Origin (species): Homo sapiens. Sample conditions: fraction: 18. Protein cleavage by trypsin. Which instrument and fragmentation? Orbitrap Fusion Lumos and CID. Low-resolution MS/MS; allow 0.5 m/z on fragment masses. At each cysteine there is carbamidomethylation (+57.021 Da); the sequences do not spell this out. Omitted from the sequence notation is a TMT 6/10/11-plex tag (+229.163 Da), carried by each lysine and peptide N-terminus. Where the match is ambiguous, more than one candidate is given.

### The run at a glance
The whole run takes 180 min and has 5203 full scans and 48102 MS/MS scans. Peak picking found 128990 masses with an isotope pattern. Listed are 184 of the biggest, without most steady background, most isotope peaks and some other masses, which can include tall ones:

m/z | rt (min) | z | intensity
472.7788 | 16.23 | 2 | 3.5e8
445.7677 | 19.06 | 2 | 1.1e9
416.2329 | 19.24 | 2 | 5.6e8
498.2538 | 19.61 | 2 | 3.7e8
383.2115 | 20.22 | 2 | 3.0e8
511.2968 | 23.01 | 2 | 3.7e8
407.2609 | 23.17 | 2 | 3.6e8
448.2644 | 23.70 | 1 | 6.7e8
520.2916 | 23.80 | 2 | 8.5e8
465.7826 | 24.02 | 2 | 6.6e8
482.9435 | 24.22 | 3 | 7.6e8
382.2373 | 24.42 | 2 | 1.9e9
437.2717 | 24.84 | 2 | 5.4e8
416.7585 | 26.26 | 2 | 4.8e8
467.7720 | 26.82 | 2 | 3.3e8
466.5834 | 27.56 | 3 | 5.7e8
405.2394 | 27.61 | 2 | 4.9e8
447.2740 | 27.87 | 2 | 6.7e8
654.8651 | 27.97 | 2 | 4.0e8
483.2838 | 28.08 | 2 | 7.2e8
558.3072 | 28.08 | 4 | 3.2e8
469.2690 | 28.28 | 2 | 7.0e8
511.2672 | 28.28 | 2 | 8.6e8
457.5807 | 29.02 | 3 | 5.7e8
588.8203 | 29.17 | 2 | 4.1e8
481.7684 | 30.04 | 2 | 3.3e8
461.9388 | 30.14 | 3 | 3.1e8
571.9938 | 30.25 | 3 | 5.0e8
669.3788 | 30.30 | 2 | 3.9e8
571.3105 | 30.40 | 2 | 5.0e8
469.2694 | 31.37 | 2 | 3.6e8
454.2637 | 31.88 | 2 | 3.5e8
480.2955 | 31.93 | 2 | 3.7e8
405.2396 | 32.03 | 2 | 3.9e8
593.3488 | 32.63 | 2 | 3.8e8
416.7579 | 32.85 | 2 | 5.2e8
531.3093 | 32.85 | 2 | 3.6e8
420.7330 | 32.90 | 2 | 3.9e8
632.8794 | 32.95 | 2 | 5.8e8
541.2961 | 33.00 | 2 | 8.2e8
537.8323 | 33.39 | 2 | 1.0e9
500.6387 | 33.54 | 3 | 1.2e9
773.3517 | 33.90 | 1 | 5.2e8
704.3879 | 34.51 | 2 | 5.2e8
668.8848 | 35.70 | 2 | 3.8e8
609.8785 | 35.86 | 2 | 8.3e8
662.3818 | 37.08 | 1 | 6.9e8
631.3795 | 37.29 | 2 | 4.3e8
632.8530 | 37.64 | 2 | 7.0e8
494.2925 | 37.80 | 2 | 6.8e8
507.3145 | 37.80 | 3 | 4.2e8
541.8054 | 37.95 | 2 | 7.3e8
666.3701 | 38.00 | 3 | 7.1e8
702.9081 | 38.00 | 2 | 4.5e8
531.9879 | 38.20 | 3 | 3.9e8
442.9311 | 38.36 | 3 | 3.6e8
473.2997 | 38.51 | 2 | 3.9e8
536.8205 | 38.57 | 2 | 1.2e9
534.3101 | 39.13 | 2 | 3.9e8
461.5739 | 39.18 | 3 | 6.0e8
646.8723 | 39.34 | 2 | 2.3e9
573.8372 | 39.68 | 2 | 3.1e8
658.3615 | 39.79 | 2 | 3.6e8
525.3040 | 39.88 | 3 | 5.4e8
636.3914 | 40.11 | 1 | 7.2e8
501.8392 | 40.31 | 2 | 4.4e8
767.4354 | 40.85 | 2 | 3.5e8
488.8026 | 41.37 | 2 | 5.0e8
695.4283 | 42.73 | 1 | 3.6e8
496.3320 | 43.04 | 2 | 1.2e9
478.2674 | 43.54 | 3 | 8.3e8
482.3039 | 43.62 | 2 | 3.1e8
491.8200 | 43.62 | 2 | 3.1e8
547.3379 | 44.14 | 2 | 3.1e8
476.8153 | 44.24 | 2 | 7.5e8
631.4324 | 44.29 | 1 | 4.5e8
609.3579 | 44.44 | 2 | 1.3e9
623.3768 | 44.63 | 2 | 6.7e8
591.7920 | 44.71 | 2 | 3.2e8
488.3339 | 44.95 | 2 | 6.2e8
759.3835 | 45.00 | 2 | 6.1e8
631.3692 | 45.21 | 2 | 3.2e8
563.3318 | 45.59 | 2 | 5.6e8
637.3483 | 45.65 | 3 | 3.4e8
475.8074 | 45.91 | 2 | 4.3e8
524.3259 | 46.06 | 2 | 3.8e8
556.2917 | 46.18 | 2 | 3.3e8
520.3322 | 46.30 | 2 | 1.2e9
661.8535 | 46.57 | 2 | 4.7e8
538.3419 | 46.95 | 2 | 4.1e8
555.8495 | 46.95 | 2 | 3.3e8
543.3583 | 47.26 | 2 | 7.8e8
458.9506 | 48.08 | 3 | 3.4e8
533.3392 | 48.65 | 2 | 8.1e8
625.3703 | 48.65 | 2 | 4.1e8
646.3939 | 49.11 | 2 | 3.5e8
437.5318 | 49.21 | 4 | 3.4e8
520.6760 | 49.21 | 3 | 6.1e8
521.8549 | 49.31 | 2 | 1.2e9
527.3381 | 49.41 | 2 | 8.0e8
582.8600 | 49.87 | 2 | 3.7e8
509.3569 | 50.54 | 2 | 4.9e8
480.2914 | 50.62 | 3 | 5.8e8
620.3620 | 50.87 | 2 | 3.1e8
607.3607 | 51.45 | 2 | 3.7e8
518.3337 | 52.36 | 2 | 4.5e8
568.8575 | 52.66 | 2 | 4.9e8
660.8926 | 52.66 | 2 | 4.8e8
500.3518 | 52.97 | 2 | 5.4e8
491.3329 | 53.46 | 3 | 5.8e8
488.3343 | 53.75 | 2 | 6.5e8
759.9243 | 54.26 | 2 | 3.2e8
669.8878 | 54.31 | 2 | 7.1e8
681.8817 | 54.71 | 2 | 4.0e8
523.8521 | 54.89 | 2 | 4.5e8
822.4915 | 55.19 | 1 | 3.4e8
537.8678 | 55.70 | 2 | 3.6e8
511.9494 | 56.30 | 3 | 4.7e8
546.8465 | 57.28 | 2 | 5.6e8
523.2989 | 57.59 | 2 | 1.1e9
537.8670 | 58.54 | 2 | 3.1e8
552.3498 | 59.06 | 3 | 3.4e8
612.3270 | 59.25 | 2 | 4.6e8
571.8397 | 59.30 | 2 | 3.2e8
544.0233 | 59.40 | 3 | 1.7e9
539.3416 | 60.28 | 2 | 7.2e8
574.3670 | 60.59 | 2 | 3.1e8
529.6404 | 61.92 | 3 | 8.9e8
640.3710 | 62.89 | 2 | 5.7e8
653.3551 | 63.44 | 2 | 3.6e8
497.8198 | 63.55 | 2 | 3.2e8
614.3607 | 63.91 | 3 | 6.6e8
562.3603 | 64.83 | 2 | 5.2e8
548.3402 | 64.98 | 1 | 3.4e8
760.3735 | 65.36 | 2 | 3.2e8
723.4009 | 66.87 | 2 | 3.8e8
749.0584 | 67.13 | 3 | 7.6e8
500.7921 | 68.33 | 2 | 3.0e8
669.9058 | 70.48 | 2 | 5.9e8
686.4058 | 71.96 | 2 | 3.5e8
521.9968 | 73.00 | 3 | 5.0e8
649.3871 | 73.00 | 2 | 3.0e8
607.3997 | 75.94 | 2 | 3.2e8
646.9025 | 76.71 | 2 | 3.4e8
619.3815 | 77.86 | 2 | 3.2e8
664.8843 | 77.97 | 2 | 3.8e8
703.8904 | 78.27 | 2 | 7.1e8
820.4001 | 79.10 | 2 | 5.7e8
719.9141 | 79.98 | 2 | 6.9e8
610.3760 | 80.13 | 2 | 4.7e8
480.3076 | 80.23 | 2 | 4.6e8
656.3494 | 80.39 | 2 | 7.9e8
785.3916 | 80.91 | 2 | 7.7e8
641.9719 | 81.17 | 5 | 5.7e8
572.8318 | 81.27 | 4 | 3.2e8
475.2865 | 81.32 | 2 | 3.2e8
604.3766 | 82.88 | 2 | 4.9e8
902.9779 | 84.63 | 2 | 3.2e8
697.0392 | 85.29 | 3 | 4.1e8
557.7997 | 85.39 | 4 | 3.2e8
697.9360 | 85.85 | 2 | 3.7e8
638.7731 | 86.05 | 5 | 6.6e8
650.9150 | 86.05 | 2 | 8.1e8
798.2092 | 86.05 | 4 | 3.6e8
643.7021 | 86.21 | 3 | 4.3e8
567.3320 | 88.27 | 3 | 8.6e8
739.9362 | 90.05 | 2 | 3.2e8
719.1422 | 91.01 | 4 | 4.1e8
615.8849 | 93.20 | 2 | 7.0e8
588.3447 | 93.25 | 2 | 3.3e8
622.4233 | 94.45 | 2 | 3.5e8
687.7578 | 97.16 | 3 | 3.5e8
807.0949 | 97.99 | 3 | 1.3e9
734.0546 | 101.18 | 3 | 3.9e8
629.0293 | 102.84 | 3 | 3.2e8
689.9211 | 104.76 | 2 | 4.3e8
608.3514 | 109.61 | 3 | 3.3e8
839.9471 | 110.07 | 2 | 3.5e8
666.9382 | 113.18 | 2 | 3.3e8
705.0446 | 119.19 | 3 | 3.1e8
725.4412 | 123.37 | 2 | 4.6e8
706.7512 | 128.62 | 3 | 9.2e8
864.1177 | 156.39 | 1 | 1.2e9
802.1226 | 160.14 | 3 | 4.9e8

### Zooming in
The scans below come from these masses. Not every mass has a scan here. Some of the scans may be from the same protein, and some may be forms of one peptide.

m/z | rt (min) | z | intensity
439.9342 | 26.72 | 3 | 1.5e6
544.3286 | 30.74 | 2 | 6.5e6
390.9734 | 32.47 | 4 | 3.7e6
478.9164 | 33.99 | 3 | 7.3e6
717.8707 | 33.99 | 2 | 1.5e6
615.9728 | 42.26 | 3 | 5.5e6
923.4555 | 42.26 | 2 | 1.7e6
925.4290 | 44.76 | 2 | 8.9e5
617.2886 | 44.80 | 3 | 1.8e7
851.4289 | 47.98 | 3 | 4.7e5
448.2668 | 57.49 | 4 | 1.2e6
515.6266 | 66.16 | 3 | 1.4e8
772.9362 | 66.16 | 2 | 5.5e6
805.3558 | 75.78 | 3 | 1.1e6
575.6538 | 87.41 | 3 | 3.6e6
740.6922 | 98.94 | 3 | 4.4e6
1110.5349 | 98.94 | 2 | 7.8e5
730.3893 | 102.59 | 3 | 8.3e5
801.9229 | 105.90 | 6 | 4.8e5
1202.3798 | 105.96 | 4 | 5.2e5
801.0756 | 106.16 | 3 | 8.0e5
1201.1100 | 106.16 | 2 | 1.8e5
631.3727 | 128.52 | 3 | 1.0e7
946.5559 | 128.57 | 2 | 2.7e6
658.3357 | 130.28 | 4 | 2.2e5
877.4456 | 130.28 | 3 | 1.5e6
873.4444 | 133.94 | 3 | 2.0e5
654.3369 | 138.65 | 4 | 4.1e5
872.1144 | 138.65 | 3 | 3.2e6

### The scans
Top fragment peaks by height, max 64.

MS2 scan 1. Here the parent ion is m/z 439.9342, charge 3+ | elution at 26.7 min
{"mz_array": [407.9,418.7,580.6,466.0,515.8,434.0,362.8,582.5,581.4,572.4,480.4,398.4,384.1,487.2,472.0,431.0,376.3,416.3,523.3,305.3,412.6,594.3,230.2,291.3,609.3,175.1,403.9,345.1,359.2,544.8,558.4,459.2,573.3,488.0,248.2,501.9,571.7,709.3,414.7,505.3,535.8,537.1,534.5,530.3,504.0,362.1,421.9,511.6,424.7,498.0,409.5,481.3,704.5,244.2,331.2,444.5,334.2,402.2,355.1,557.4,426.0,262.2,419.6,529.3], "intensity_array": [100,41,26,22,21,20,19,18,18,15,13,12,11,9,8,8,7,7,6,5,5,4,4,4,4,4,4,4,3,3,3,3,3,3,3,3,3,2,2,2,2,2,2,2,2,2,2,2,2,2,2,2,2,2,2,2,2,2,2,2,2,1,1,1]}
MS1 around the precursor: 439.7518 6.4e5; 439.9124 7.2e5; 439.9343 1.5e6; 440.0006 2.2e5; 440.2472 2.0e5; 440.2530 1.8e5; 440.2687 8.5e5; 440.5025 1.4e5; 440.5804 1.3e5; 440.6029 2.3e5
Suggested sequence: DKEGAALR
Estimated confidence: 55%
From: FYVE and coiled-coil domain-containing protein 1 (FYCO1, Q9BQS8), if the peptide is right
What each peak is:
ion	m/z
y1	175.1
b1	345.1
y3	359.2
precursor-H2O^3+	434.0
b5^2+	480.4
y5 or y7^2+	487.2
b6^2+	515.8
b7^2+	572.4

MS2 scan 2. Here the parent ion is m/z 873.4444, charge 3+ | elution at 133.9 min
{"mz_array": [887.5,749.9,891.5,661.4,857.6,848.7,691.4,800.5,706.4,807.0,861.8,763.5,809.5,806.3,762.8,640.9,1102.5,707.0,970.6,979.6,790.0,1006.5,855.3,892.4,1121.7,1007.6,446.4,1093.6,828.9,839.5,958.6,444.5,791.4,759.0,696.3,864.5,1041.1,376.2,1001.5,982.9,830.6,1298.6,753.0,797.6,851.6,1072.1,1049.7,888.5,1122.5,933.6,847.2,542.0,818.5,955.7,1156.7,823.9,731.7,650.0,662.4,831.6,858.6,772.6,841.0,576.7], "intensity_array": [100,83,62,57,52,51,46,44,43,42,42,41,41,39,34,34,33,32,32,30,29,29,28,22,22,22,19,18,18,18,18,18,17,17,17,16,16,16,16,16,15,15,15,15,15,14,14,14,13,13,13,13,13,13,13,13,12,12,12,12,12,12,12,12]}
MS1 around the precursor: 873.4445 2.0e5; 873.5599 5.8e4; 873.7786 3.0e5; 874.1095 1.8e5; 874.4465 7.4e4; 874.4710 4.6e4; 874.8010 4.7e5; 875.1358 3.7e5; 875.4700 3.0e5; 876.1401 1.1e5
Suggested sequence: LEW(+3.99)DGFFSTTVTNPEPMGK
Estimated confidence: 35%
From: DNA (cytosine-5)-methyltransferase 1 (DNMT1, P26358), if the peptide is right
What each peak is:
ion	m/z
y1	376.2
b9-H2O^2+	650.0
y4	661.4
b11-H2O^2+	749.9
b11^2+	759.0
b12-H2O^2+	800.5
b12^2+	809.5
b13-H2O^2+	857.6
y6	887.5
y6 isotope	888.5
y7	1001.5
b17^2+	1093.6
y8	1102.5
b9-H2O	1298.6

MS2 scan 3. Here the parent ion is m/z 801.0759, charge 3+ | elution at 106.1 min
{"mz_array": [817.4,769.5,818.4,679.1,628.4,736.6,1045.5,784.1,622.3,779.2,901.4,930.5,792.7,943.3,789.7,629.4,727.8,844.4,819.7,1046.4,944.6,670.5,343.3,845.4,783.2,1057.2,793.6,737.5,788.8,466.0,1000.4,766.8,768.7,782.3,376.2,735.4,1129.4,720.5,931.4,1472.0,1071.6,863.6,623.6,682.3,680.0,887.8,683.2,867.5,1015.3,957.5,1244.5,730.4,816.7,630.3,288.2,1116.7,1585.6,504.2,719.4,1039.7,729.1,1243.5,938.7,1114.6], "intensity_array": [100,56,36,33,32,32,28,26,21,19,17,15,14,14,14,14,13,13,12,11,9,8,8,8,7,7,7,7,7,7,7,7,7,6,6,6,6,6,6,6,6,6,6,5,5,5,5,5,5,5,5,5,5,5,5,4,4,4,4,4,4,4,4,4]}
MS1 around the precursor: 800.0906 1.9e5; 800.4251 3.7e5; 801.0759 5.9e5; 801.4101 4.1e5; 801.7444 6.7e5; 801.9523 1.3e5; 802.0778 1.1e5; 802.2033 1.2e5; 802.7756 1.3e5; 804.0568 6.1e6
Suggested sequence: LSPTPSMQDGLDLPSETDLR
Estimated confidence: 99%
From: Cyclin-L1 (CCNL1, Q9UK58)
What each peak is:
ion	m/z
y2	288.2
b1	343.3
y4	504.2
b10^2+	622.3
b4	628.4
b4 isotope	629.4
b11^2+	679.1
y6	720.5
b12-H2O^2+ or b12-NH3^2+	727.8
b12^2+	736.6
b13-H2O^2+	784.1
b13^2+	792.7
y7	817.4
y7 isotope	818.4
y8	930.5
y8 isotope	931.4
y9	1045.5
y9 isotope	1046.4
b8	1071.6
b10	1243.5

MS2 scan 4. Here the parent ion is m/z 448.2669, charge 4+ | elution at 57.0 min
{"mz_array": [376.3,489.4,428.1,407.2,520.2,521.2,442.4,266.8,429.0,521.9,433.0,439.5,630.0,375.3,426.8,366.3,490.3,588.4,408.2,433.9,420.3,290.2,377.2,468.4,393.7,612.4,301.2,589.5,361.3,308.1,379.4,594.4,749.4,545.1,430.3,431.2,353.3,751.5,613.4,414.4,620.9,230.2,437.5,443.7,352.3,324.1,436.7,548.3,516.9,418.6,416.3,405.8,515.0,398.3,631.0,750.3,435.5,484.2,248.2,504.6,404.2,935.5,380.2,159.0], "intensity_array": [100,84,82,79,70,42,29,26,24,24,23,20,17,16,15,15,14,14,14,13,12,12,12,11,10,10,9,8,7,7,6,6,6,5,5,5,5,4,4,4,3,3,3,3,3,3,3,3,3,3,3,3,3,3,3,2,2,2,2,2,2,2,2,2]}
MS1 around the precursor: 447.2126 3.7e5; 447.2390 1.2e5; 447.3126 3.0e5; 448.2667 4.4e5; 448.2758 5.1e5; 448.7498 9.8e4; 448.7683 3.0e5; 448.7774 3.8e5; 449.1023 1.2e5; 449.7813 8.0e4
Suggested sequence: LAPTHWPPEKR
Estimated confidence: 98%
From: GDP-fucose protein O-fucosyltransferase 1 (POFUT1, Q9H488)
What each peak is:
ion	m/z
imm W	159.0
y2^2+	266.8
b5-H2O^2+	366.3
b5^2+	375.3
y7^3+	393.7
b2	414.4
y5^2+	428.1
b6^2+	468.4
b7^2+	516.9
b4-H2O	594.4
b4	612.4
b4 isotope	613.4
b9^2+	630.0
b5	749.4
b5 isotope	750.3
b6	935.5

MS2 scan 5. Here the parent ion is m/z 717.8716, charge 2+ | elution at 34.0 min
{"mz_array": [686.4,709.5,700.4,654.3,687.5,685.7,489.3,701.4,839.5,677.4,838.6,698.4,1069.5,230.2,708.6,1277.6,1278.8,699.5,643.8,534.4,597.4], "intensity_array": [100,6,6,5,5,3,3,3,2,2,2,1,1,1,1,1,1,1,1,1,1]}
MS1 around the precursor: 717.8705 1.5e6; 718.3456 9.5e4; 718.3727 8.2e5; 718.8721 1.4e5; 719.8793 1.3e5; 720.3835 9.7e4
Suggested sequence: HTQLEQM(+15.99)FR
Estimated confidence: 90%
From: Ribosome maturation protein SBDS (SBDS, Q9Y3A5)
What each peak is:
ion	m/z
b5	838.6
y6	839.5

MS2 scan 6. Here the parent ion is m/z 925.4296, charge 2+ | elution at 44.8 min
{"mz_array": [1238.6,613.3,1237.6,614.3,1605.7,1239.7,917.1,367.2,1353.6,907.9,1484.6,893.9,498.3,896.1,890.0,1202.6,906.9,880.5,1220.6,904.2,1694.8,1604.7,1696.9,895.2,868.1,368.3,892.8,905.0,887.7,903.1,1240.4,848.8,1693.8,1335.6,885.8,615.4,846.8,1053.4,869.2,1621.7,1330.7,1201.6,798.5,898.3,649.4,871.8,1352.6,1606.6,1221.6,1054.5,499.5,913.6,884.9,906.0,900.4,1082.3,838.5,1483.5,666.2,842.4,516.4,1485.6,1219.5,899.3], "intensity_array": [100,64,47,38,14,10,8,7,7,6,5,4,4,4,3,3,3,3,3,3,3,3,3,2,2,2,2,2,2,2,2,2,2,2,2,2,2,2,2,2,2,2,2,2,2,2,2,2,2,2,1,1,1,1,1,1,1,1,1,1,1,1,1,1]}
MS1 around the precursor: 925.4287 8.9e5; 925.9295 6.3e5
Suggested sequence: HMDPSGTFVQCDAR
Estimated confidence: 98%
From: Proteasome subunit alpha type-5 (PSMA5, P28066)
What each peak is:
ion	m/z
b1	367.2
b1 isotope	368.3
b2	498.3
b3	613.3
y11-NH3	1220.6
y11-NH3 isotope	1221.6
y11	1237.6
b12	1604.7

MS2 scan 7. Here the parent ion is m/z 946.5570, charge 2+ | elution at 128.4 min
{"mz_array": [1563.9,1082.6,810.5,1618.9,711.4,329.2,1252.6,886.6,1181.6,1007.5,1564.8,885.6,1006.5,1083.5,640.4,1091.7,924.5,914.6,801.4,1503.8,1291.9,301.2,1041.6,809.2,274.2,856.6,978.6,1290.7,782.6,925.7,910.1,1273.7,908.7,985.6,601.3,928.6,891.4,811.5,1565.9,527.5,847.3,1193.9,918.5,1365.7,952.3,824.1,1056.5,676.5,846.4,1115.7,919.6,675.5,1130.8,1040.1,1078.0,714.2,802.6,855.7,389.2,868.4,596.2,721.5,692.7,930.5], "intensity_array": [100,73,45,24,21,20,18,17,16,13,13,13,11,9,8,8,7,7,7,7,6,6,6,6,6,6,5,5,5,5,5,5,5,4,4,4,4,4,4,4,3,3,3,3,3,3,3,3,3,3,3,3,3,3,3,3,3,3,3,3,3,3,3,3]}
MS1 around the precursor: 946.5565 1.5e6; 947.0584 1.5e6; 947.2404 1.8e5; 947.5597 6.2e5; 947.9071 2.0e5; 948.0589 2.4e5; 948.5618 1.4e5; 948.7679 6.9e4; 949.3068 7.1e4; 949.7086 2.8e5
Suggested sequence: VPTLAVPAISLPDDVR
Estimated confidence: 99%
From: DNA (cytosine-5)-methyltransferase 1 (DNMT1, P26358)
What each peak is:
ion	m/z
y2	274.2
a1	301.2
b1	329.2
y3	389.2
y5	601.3
b4	640.4
b5	711.4
y6	714.2
y7	801.4
b6	810.5
b6 isotope	811.5
y8	914.6
b8	978.6
y9	985.6
y10	1082.6
y10 isotope	1083.5
b9	1091.7
y11	1181.6
y12	1252.6
b11-H2O	1273.7
b11	1291.9
y13	1365.7
b13	1503.8
y15	1563.9
y15 isotope	1564.8
b14	1618.9

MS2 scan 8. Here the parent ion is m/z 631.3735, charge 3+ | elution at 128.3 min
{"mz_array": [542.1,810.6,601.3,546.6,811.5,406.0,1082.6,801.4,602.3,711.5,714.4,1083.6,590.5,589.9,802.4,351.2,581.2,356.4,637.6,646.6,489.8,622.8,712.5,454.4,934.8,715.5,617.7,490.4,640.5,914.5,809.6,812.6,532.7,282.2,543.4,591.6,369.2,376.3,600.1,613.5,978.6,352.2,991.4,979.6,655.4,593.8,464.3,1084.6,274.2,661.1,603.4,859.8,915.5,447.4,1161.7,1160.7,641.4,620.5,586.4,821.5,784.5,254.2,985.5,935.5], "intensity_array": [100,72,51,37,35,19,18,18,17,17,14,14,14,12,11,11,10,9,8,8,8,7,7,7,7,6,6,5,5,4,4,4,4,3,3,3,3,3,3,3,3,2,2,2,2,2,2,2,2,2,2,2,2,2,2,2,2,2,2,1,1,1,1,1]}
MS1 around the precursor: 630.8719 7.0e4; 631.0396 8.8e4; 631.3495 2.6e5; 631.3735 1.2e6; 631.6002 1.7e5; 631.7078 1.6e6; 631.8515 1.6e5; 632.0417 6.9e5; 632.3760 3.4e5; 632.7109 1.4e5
The same neutral mass as scan 7, at another charge and at about the same time. Recurring here: that scan's b8, y2, y5, y6, y7, y8, y9 and y10.
Suggested sequence: VPTLAVPAISLPDDVR
Estimated confidence: 99%
From: DNA (cytosine-5)-methyltransferase 1 (DNMT1, P26358)
What each peak is:
ion	m/z
y2	274.2
b5^2+	356.4
b6^2+	406.0
b8^2+	489.8
y10^2+	542.1
b9^2+	546.6
b10-H2O^2+	581.2
b10^2+	589.9
y5	601.3
y5 isotope	602.3
b11-H2O^2+	637.6
b4	640.5
b4 isotope	641.4
b11^2+	646.6
b5	711.5
b5 isotope	712.5
y6	714.4
y6 isotope	715.5
y7	801.4
y7 isotope	802.4
b6	810.6
b6 isotope	811.5
y8	914.5
y8 isotope	915.5
b8	978.6
y9	985.5
y10	1082.6
y10 isotope	1083.6

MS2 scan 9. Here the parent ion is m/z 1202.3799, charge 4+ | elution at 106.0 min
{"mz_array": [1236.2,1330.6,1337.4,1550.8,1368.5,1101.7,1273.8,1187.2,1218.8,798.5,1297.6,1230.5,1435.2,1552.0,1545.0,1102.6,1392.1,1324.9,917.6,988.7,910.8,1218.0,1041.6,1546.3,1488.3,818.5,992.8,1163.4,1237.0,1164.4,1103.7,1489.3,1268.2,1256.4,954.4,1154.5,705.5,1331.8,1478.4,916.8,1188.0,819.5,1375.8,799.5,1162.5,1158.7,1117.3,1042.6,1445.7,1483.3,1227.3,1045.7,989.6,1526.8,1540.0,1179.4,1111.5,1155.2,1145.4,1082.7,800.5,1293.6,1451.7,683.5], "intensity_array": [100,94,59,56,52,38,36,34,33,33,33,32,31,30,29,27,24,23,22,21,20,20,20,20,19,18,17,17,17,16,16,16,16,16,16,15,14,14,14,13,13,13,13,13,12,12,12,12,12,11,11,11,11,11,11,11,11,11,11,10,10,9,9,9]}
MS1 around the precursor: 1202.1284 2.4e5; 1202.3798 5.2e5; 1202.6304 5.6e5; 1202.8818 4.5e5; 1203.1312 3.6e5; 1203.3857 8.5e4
Suggested sequence: IINLDNESQTTSSSNNEKPGEQEKEEDIAVLAEEK as its M+1 isotope
Estimated confidence: 75%
Also possible: IINLDNESQTTSSSNNEKPGEQ(+0.98)EKEEDIAVLAEEK - 5%
From: WD repeat-containing protein 48 (WDR48, Q8TAF3), if the peptide is right
What each peak is under the best match:
ion	m/z
b4	683.5
y4	705.5
b5	798.5
b5 isotope	799.5
y5	818.5
y18^3+	910.8
y12^2+	916.8
y6	917.6
y7	988.7
y7 isotope	989.6
b7	1041.6
b7 isotope	1042.6
y8	1101.7
y8 isotope	1102.6
b18^2+	1218.0

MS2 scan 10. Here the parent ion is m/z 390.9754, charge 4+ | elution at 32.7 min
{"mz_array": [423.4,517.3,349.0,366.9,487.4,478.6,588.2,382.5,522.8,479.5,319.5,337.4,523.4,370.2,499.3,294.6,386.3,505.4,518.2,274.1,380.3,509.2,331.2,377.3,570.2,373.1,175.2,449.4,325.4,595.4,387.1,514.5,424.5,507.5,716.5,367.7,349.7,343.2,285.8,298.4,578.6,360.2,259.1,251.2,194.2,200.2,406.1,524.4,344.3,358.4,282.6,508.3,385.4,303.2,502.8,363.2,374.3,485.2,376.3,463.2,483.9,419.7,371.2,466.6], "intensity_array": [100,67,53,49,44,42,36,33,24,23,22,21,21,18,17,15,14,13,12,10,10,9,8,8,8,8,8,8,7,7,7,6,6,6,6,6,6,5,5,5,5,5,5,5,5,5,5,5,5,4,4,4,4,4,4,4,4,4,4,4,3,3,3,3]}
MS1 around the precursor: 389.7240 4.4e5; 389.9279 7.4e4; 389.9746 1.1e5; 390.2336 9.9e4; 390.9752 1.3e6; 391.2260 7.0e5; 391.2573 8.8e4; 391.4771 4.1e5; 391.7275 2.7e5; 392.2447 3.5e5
Suggested sequence: TGEAQIHAHLVR
Estimated confidence: 99%
From: GDP-fucose protein O-fucosyltransferase 1 (POFUT1, Q9H488)
What each peak is:
ion	m/z
y1	175.2
y2	274.1
a1	303.2
b1	331.2
y9^3+	349.0
a2	360.2
y6^2+	366.9
b2-H2O or y3-NH3	370.2
y7^2+	423.4
y8^2+	487.4
b3-H2O	499.3
b3	517.3
b3 isotope	518.2
y9^2+	522.8
b4 or b9^2+	588.2
y5	595.4
b5	716.5

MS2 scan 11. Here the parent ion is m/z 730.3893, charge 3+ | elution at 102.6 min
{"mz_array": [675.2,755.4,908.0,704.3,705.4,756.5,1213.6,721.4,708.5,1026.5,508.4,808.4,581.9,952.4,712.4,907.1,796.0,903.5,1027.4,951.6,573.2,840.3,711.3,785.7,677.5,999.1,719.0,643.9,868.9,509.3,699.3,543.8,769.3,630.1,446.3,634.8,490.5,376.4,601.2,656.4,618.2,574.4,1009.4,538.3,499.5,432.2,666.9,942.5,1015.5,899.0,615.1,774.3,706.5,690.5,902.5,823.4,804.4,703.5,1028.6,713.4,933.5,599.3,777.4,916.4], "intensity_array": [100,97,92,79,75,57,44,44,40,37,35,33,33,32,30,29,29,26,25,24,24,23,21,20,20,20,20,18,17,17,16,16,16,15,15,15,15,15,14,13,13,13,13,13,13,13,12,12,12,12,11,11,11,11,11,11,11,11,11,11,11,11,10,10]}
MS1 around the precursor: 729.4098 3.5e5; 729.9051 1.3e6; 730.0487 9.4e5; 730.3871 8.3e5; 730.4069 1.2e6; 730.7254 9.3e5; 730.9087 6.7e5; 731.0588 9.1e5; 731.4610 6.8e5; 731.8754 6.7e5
Suggested sequence: ESAIQGSLASLEAEQASIR
Estimated confidence: 90%
From: FYVE and coiled-coil domain-containing protein 1 (FYCO1, Q9BQS8)
What each peak is:
ion	m/z
y4 or b2	446.3
b11^2+	643.9
y6	703.5
b12^2+	708.5
y7	774.3
b14^2+	808.4
b7	902.5
y8	903.5
b16^2+	908.0
y18^2+	916.4
b17^2+	951.6
b8	1015.5

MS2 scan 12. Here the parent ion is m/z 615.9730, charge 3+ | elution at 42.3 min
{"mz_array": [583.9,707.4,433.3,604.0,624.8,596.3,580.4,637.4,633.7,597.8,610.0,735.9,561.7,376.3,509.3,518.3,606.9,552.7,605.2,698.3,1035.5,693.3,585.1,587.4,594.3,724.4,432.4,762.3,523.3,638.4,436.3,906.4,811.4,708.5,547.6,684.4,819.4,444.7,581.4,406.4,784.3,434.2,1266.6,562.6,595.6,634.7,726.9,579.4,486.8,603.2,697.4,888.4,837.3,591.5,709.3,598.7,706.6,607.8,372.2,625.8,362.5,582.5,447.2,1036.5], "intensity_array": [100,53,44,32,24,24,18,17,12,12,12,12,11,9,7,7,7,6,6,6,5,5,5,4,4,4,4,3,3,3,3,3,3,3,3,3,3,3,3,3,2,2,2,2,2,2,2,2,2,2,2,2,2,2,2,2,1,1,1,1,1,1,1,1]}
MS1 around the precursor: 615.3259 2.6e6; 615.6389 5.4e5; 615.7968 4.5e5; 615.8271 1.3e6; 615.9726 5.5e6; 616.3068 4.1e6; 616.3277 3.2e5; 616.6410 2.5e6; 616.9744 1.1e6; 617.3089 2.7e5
Suggested sequence: AATCEGSESSGFGK
Estimated confidence: 99%
From: Centrosomal protein of 131 kDa (CEP131, Q9UPN4)
What each peak is:
ion	m/z
y1	376.3
y6^2+	406.4
y2	433.3
y2 isotope	434.2
b7-H2O^2+	444.7
b8-H2O^2+	509.3
b8^2+	518.3
b9-H2O^2+	552.7
b9^2+	561.7
y3	580.4
y3 isotope	581.4
b10-H2O^2+	596.3
precursor-H2O^3+	610.0
b11-H2O^2+	624.8
b11^2+	633.7
y4	637.4
y4 isotope	638.4
b12-H2O^2+	698.3
b12^2+	707.4
y5	724.4
b13^2+	735.9
b5	762.3
y6	811.4
b6	819.4
b7	906.4
b8	1035.5
b8 isotope	1036.5
b11	1266.6

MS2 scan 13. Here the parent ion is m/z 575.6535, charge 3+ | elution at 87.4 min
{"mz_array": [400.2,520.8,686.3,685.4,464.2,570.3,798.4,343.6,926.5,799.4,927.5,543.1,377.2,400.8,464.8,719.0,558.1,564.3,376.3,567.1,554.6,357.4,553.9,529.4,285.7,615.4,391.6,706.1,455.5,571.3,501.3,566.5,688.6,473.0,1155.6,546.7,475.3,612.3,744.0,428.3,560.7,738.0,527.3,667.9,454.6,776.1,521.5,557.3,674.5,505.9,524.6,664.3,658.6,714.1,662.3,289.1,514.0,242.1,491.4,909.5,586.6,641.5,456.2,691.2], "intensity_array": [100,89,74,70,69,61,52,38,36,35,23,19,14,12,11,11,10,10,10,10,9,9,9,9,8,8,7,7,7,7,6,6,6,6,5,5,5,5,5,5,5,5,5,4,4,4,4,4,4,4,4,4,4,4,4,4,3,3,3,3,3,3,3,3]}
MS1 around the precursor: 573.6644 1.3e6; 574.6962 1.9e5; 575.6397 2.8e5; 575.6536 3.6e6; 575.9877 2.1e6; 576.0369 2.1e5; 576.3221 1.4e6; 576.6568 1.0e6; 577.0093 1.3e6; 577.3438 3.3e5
Suggested sequence: N(+0.98)GVNALQLDPALNR
Estimated confidence: 85%
Also possible: NGVN(+0.98)ALQLDPALNR - 15%
From: WD repeat-containing protein 48 (WDR48, Q8TAF3)
What each peak is under the best match:
ion	m/z
y5^2+	285.7
y2	289.1
y6^2+ or b5^2+	343.6
y7^2+	400.2
y4-NH3	456.2
b7^2+ or y8^2+	464.2
b3	501.3
y5	570.3
y5 isotope	571.3
b4	615.4
y6	685.4
b5	686.3
b12^2+	719.0
y7	798.4
y8	926.5
b9	1155.6

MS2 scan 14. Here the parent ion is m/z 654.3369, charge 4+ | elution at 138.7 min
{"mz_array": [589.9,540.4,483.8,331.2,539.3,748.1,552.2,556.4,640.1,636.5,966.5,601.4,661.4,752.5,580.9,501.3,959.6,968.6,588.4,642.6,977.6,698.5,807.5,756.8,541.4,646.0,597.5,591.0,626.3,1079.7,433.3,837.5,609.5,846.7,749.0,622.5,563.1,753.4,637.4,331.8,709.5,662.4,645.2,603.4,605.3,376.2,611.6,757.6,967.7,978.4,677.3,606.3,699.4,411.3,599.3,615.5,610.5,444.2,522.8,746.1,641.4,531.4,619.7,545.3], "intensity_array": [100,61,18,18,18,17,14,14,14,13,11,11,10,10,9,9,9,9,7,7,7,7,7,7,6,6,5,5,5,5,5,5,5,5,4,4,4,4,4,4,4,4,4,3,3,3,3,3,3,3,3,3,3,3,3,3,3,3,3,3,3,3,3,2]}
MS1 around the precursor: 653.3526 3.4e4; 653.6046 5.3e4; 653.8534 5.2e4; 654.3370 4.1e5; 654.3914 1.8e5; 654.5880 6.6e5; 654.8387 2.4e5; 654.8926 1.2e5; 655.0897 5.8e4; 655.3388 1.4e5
Suggested sequence: LEWDGFFSTTVTNPEPMGK
Estimated confidence: 99%
From: DNA (cytosine-5)-methyltransferase 1 (DNMT1, P26358)
What each peak is:
ion	m/z
y4^2+	331.2
y1	376.2
y2	433.3
y7^2+	501.3
y8^2+	552.2
y9^2+	601.4
y4	661.4
y4 isotope	662.4
y12^2+	746.1
b11-H2O^2+	748.1
b6-H2O	959.6
b15-H2O^2+	968.6

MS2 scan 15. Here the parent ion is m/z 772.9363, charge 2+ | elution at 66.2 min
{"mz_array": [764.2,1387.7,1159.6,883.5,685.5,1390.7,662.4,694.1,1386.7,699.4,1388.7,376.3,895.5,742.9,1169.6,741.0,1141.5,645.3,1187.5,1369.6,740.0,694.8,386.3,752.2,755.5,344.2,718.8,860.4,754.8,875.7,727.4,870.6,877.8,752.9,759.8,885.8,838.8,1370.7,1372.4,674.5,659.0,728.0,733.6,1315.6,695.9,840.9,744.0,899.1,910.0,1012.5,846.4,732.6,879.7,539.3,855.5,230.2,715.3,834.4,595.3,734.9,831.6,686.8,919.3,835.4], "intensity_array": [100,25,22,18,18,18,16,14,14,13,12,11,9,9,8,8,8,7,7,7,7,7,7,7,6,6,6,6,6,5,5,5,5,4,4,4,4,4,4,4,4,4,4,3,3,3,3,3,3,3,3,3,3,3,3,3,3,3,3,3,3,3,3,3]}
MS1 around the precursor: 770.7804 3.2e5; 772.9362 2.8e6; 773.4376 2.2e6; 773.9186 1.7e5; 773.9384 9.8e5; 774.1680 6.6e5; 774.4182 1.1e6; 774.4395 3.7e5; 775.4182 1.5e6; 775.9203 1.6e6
Suggested sequence: RFEIACYK
Estimated confidence: 99%
From: Ribosome maturation protein SBDS (SBDS, Q9Y3A5)
What each peak is:
ion	m/z
y1	376.3
b1	386.3
y2	539.3
b3-NH3	645.3
b3	662.4
y3	699.4
precursor-H2O^2+	764.2
b5	846.4
y5	883.5
y6	1012.5
y7	1159.6
b7	1169.6

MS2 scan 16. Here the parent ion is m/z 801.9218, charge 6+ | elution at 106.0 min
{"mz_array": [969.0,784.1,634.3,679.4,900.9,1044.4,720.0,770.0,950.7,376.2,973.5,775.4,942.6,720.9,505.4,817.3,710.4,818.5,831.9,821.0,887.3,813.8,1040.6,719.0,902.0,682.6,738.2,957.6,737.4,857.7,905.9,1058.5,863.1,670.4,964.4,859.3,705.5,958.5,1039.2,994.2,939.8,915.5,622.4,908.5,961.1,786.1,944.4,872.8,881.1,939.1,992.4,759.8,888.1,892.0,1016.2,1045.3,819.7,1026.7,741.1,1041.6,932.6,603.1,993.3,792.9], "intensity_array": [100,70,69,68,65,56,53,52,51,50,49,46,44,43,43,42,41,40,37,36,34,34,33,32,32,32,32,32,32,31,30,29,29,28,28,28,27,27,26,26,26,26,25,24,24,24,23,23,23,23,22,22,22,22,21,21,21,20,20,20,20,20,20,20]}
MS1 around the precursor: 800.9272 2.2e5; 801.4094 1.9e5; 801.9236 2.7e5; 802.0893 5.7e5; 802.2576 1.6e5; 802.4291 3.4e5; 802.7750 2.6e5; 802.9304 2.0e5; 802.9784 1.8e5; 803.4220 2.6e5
Suggested sequence: IINLDNESQTTSSSNNEKPGEQEKEEDIAVLAEEK as its M+1 isotope
Estimated confidence: 80%
From: WD repeat-containing protein 48 (WDR48, Q8TAF3), if the peptide is right
What each peak is:
ion	m/z
y1	376.2
y2	505.4
y3	634.3
y4	705.5
b17^2+	1039.2

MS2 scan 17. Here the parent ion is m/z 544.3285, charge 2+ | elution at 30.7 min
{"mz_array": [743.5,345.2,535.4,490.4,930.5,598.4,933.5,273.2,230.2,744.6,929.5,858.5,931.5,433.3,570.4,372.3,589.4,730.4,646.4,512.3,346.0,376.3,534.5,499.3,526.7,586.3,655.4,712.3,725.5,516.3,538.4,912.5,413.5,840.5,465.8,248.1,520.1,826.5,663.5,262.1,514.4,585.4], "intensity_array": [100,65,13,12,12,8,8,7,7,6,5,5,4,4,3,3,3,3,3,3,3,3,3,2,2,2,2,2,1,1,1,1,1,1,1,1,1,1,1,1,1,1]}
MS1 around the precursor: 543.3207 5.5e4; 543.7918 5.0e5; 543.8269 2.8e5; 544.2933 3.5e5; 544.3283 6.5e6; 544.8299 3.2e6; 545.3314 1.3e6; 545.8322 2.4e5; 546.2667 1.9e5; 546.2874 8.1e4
Suggested sequence: DPGVGGK
Estimated confidence: 99%
From: tRNA (34-2'-O)-methyltransferase regulator WDR6 (WDR6, Q9NNW5)
What each peak is:
ion	m/z
b1	345.2
y6^2+	372.3
y1	376.3
y2	433.3
y3	490.4
b3	499.3
precursor-H2O^2+	535.4
a4	570.4
y4	589.4
b4	598.4
y5	646.4
b5	655.4
y6	743.5
y6 isotope	744.6

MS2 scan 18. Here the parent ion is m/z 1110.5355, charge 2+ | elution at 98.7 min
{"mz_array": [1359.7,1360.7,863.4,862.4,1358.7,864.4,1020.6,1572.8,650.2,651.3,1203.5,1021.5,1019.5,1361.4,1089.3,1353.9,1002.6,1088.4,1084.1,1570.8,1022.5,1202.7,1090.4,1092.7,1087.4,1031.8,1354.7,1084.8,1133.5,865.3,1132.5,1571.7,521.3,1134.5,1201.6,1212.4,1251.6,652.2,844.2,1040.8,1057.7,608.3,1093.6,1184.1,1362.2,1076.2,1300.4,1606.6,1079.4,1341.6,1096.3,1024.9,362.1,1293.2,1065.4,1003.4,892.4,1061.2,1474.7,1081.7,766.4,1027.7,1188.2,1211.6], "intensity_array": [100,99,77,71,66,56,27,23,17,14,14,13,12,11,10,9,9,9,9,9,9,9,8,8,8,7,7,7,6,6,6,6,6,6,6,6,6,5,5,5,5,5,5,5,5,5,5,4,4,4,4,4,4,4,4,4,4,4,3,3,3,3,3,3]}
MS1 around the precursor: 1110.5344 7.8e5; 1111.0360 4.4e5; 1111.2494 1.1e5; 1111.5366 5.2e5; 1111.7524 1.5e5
Suggested sequence: CMEPDPEIPSAFNSLQR
Estimated confidence: 90%
From: ADP-ribosylhydrolase ARH3 (ADPRS, Q9NX46)
What each peak is:
ion	m/z
a1	362.1
b2	521.3
b3	650.2
b5-H2O	844.2
b5	862.4
y9	1019.5
b7	1088.4
y10	1132.5
b8	1201.6
y12-NH3	1341.6
y12	1358.7
y14	1570.8
y14 isotope	1571.7

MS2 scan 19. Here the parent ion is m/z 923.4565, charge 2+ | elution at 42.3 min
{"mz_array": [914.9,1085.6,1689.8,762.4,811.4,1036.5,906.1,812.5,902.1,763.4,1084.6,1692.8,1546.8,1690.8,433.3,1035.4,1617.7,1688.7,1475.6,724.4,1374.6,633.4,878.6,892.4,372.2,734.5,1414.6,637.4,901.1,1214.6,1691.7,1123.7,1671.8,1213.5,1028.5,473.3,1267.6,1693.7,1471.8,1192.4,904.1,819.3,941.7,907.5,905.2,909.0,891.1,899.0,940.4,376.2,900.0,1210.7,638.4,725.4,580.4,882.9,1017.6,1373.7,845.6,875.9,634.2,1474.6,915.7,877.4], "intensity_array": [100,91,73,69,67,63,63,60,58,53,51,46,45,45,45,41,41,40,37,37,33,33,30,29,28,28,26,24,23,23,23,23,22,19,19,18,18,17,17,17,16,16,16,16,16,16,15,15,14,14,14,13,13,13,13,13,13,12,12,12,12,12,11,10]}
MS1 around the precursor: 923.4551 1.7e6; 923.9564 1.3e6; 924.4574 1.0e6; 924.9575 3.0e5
Same neutral mass as scan 12, in a different charge state and at about the same time. Recurring here: that scan's b6, b8, y1, y2, y3, y4, y5 and y6.
Suggested sequence: AATCEGSESSGFGK
Estimated confidence: 99%
From: Centrosomal protein of 131 kDa (CEP131, Q9UPN4)
What each peak is:
ion	m/z
b2	372.2
y1	376.2
y2	433.3
b3	473.3
y3	580.4
b4	633.4
b4 isotope	634.2
y4	637.4
y4 isotope	638.4
y5	724.4
y5 isotope	725.4
a5	734.5
b5	762.4
y6	811.4
b6	819.3
y7	940.4
b8	1035.4
y9	1084.6
y10	1213.5
y11	1373.7
y12	1474.6

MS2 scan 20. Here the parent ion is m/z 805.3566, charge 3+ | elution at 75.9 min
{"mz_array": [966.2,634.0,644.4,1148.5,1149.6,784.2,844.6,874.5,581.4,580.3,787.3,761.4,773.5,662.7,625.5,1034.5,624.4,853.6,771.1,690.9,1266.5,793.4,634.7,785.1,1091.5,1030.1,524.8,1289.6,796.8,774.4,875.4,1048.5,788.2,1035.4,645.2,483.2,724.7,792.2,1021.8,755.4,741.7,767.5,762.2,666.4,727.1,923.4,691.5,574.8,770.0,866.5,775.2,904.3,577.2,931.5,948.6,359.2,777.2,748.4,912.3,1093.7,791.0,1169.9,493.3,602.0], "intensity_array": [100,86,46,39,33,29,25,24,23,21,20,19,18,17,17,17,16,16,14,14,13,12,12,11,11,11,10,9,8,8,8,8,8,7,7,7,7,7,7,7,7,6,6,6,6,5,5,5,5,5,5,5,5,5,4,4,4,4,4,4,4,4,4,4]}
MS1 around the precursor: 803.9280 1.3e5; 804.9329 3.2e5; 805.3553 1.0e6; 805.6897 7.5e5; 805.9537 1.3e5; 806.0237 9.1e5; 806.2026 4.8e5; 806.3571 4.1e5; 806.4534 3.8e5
Suggested sequence: GDVEMLCGGPPCQGFSGM(+15.99)NR
Estimated confidence: 99%
From: DNA (cytosine-5)-methyltransferase 1 (DNMT1, P26358)
What each peak is:
ion	m/z
y4	493.3
y5	580.3
y11^2+	634.0
y12^2+ or b11-H2O^2+	662.7
y13^2+	690.9
b5	761.4
y14^2+	771.1
b14^2+	844.6
b6	874.5
b6 isotope	875.4
y8	912.3
b7	1034.5
b7 isotope	1035.4
b8	1091.5
b9	1148.5
b9 isotope	1149.6
y11	1266.5

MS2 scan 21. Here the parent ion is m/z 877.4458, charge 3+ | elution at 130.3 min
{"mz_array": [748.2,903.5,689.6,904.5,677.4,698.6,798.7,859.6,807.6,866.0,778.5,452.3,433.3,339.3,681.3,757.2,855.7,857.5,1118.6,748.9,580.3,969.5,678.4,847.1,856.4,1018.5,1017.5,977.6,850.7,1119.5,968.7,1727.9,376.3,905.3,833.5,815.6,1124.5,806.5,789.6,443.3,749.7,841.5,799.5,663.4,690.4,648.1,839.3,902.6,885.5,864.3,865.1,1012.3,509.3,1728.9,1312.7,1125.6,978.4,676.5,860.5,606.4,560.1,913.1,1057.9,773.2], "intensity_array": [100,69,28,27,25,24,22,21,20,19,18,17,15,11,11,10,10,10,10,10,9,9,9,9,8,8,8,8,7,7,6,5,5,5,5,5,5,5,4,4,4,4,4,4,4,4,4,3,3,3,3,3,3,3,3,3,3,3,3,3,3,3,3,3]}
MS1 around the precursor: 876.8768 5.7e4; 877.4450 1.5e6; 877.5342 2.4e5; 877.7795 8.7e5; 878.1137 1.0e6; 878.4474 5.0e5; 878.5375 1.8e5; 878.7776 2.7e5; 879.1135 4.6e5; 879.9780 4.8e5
Compared with scan 14, the neutral mass is about 16.00 Da heavier. Recurring here: that scan's y1 and y2. Shifted by that mass, divided by the ion's charge: that scan's y4 to 677.4, y4^2+ to 339.3, y7^2+ to 509.3, y8^2+ to 560.1.
Suggested sequence: LEWDGFFSTTVTNPEPM(+15.99)GK
Estimated confidence: 99%
From: DNA (cytosine-5)-methyltransferase 1 (DNMT1, P26358)
What each peak is:
ion	m/z
y4^2+	339.3
y1	376.3
y2	433.3
y6^2+	452.3
y7^2+	509.3
y8^2+	560.1
y3	580.3
y4	677.4
y4 isotope	678.4
b10-H2O^2+	698.6
b11-H2O^2+	748.2
b11^2+	757.2
b12-H2O^2+	798.7
y5	806.5
b12^2+	807.6
b13-H2O^2+	855.7
y6-H2O	885.5
y6	903.5
y6 isotope	904.5
b14^2+	913.1
y7	1017.5
y8	1118.6
y8 isotope	1119.5
b7	1124.5
b7 isotope	1125.6
b9	1312.7
b13	1727.9
b13 isotope	1728.9

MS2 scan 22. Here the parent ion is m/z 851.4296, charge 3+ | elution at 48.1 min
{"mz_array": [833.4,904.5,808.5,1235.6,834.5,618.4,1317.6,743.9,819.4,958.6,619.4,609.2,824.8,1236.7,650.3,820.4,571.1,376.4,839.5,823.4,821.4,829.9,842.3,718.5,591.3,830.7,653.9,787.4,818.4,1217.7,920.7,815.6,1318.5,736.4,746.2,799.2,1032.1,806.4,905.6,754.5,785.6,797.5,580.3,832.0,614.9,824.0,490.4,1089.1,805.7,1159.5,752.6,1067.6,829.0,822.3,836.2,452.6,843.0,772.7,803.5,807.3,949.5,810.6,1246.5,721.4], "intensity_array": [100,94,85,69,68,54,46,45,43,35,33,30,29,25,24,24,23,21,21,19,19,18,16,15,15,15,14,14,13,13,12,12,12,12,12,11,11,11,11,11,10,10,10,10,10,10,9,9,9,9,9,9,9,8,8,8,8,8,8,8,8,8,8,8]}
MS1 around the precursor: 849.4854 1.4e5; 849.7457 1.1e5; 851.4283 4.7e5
Suggested sequence: STCPSAAPSASAPAM(+15.99)TTVENK
Estimated confidence: 99%
From: Cytospin-A (SPECC1L, Q69YQ0)
What each peak is:
ion	m/z
y1	376.4
y2	490.4
b10^2+	580.3
b11-H2O^2+	614.9
y9^2+	618.4
y3	619.4
b12-H2O^2+	650.3
y10^2+	653.9
y4	718.5
y5	819.4
y5 isotope	820.4
y14^2+	824.8
b6	833.4
b6 isotope	834.5
b7	904.5
b7 isotope	905.6
b18-H2O^2+	958.6
b19^2+	1032.1
y7	1067.6
b20^2+	1089.1
b10	1159.5
y9-H2O	1217.7
y9	1235.6
y9 isotope	1236.7
b11	1246.5
b12	1317.6
b12 isotope	1318.5

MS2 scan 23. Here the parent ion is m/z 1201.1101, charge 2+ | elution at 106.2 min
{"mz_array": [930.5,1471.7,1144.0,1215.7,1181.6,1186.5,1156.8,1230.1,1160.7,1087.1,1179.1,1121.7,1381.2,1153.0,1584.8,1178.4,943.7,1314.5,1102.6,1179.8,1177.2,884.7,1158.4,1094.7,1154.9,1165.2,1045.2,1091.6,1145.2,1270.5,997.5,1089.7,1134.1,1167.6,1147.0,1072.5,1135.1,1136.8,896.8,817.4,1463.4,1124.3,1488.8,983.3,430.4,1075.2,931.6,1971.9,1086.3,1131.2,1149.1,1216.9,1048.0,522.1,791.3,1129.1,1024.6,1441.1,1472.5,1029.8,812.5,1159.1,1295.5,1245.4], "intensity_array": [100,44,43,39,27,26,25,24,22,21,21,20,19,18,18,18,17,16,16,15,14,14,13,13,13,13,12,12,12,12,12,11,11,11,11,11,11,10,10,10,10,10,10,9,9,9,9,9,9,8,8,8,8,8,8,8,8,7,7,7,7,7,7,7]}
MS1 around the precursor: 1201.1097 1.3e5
Suggested sequence: LSPTPSMQDGLDLPSETDLR
Estimated confidence: 90%
From: Cyclin-L1 (CCNL1, Q9UK58)
What each peak is:
ion	m/z
b2	430.4
b6	812.5
y7	817.4
y8	930.5
y8 isotope	931.6
b7	943.7
y19^2+	1029.8
y10 or a9	1158.4
b9	1186.5
y11	1215.7
y11 isotope	1216.9
b12	1471.7
b12 isotope	1472.5
b13	1584.8
y18	1971.9

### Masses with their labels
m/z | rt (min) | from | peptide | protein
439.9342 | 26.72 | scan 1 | DKEGAALR (uncertain) | FYCO1, if the peptide is right
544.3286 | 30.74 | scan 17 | DPGVGGK | WDR6
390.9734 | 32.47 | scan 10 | TGEAQIHAHLVR | POFUT1
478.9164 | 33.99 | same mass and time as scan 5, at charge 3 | HTQLEQM(+15.99)FR | SBDS
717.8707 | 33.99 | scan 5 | HTQLEQM(+15.99)FR | SBDS
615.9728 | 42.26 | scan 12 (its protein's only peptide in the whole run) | AATCEGSESSGFGK | CEP131 (rests on one peptide)
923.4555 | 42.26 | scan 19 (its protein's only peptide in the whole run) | AATCEGSESSGFGK | CEP131 (rests on one peptide)
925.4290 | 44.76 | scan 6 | HMDPSGTFVQCDAR | PSMA5
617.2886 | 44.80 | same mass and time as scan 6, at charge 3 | HMDPSGTFVQCDAR | PSMA5
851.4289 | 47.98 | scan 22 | STCPSAAPSASAPAM(+15.99)TTVENK | SPECC1L
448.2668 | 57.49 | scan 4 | LAPTHWPPEKR | POFUT1
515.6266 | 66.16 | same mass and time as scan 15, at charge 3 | RFEIACYK | SBDS
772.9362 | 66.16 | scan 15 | RFEIACYK | SBDS
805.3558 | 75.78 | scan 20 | GDVEMLCGGPPCQGFSGM(+15.99)NR | DNMT1
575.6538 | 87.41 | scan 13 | N(+0.98)GVNALQLDPALNR (site uncertain) | WDR48
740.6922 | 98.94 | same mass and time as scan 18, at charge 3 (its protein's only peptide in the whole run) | CMEPDPEIPSAFNSLQR | ADPRS (rests on one peptide)
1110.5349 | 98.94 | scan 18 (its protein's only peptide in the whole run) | CMEPDPEIPSAFNSLQR | ADPRS (rests on one peptide)
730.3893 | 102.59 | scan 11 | ESAIQGSLASLEAEQASIR | FYCO1
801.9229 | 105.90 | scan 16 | IINLDNESQTTSSSNNEKPGEQEKEEDIAVLAEEK as its M+1 isotope (uncertain) | WDR48, if the peptide is right
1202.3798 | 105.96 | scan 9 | IINLDNESQTTSSSNNEKPGEQEKEEDIAVLAEEK as its M+1 isotope (uncertain) | WDR48, if the peptide is right
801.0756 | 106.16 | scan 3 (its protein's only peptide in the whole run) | LSPTPSMQDGLDLPSETDLR | CCNL1 (rests on one peptide)
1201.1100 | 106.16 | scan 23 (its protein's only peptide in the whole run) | LSPTPSMQDGLDLPSETDLR | CCNL1 (rests on one peptide)
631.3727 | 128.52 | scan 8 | VPTLAVPAISLPDDVR | DNMT1
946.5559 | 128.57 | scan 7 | VPTLAVPAISLPDDVR | DNMT1
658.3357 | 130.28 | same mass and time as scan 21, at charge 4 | LEWDGFFSTTVTNPEPM(+15.99)GK | DNMT1
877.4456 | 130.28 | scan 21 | LEWDGFFSTTVTNPEPM(+15.99)GK | DNMT1
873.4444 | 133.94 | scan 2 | LEW(+3.99)DGFFSTTVTNPEPMGK (only a guess) | DNMT1, if the peptide is right
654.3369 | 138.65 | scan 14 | LEWDGFFSTTVTNPEPMGK | DNMT1
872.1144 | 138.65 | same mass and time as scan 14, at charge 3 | LEWDGFFSTTVTNPEPMGK | DNMT1

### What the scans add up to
- Scans 4 and 10: 2 peptides of GDP-fucose protein O-fucosyltransferase 1 (POFUT1, Q9H488). These scans cover residues 112-122 and 221-232 of its 388 residues.
- Scans 5 and 15: 2 peptides of Ribosome maturation protein SBDS (SBDS, Q9Y3A5). These scans cover residues 26-33 and 101-109 of its 250 residues.
- Scans 7, 8, 14, 20 and 21: 3 peptides of DNA (cytosine-5)-methyltransferase 1 (DNMT1, P26358). These scans cover residues 10-25, 1215-1234 and 1517-1535 of its 1616 residues. Scan 2 may belong here too.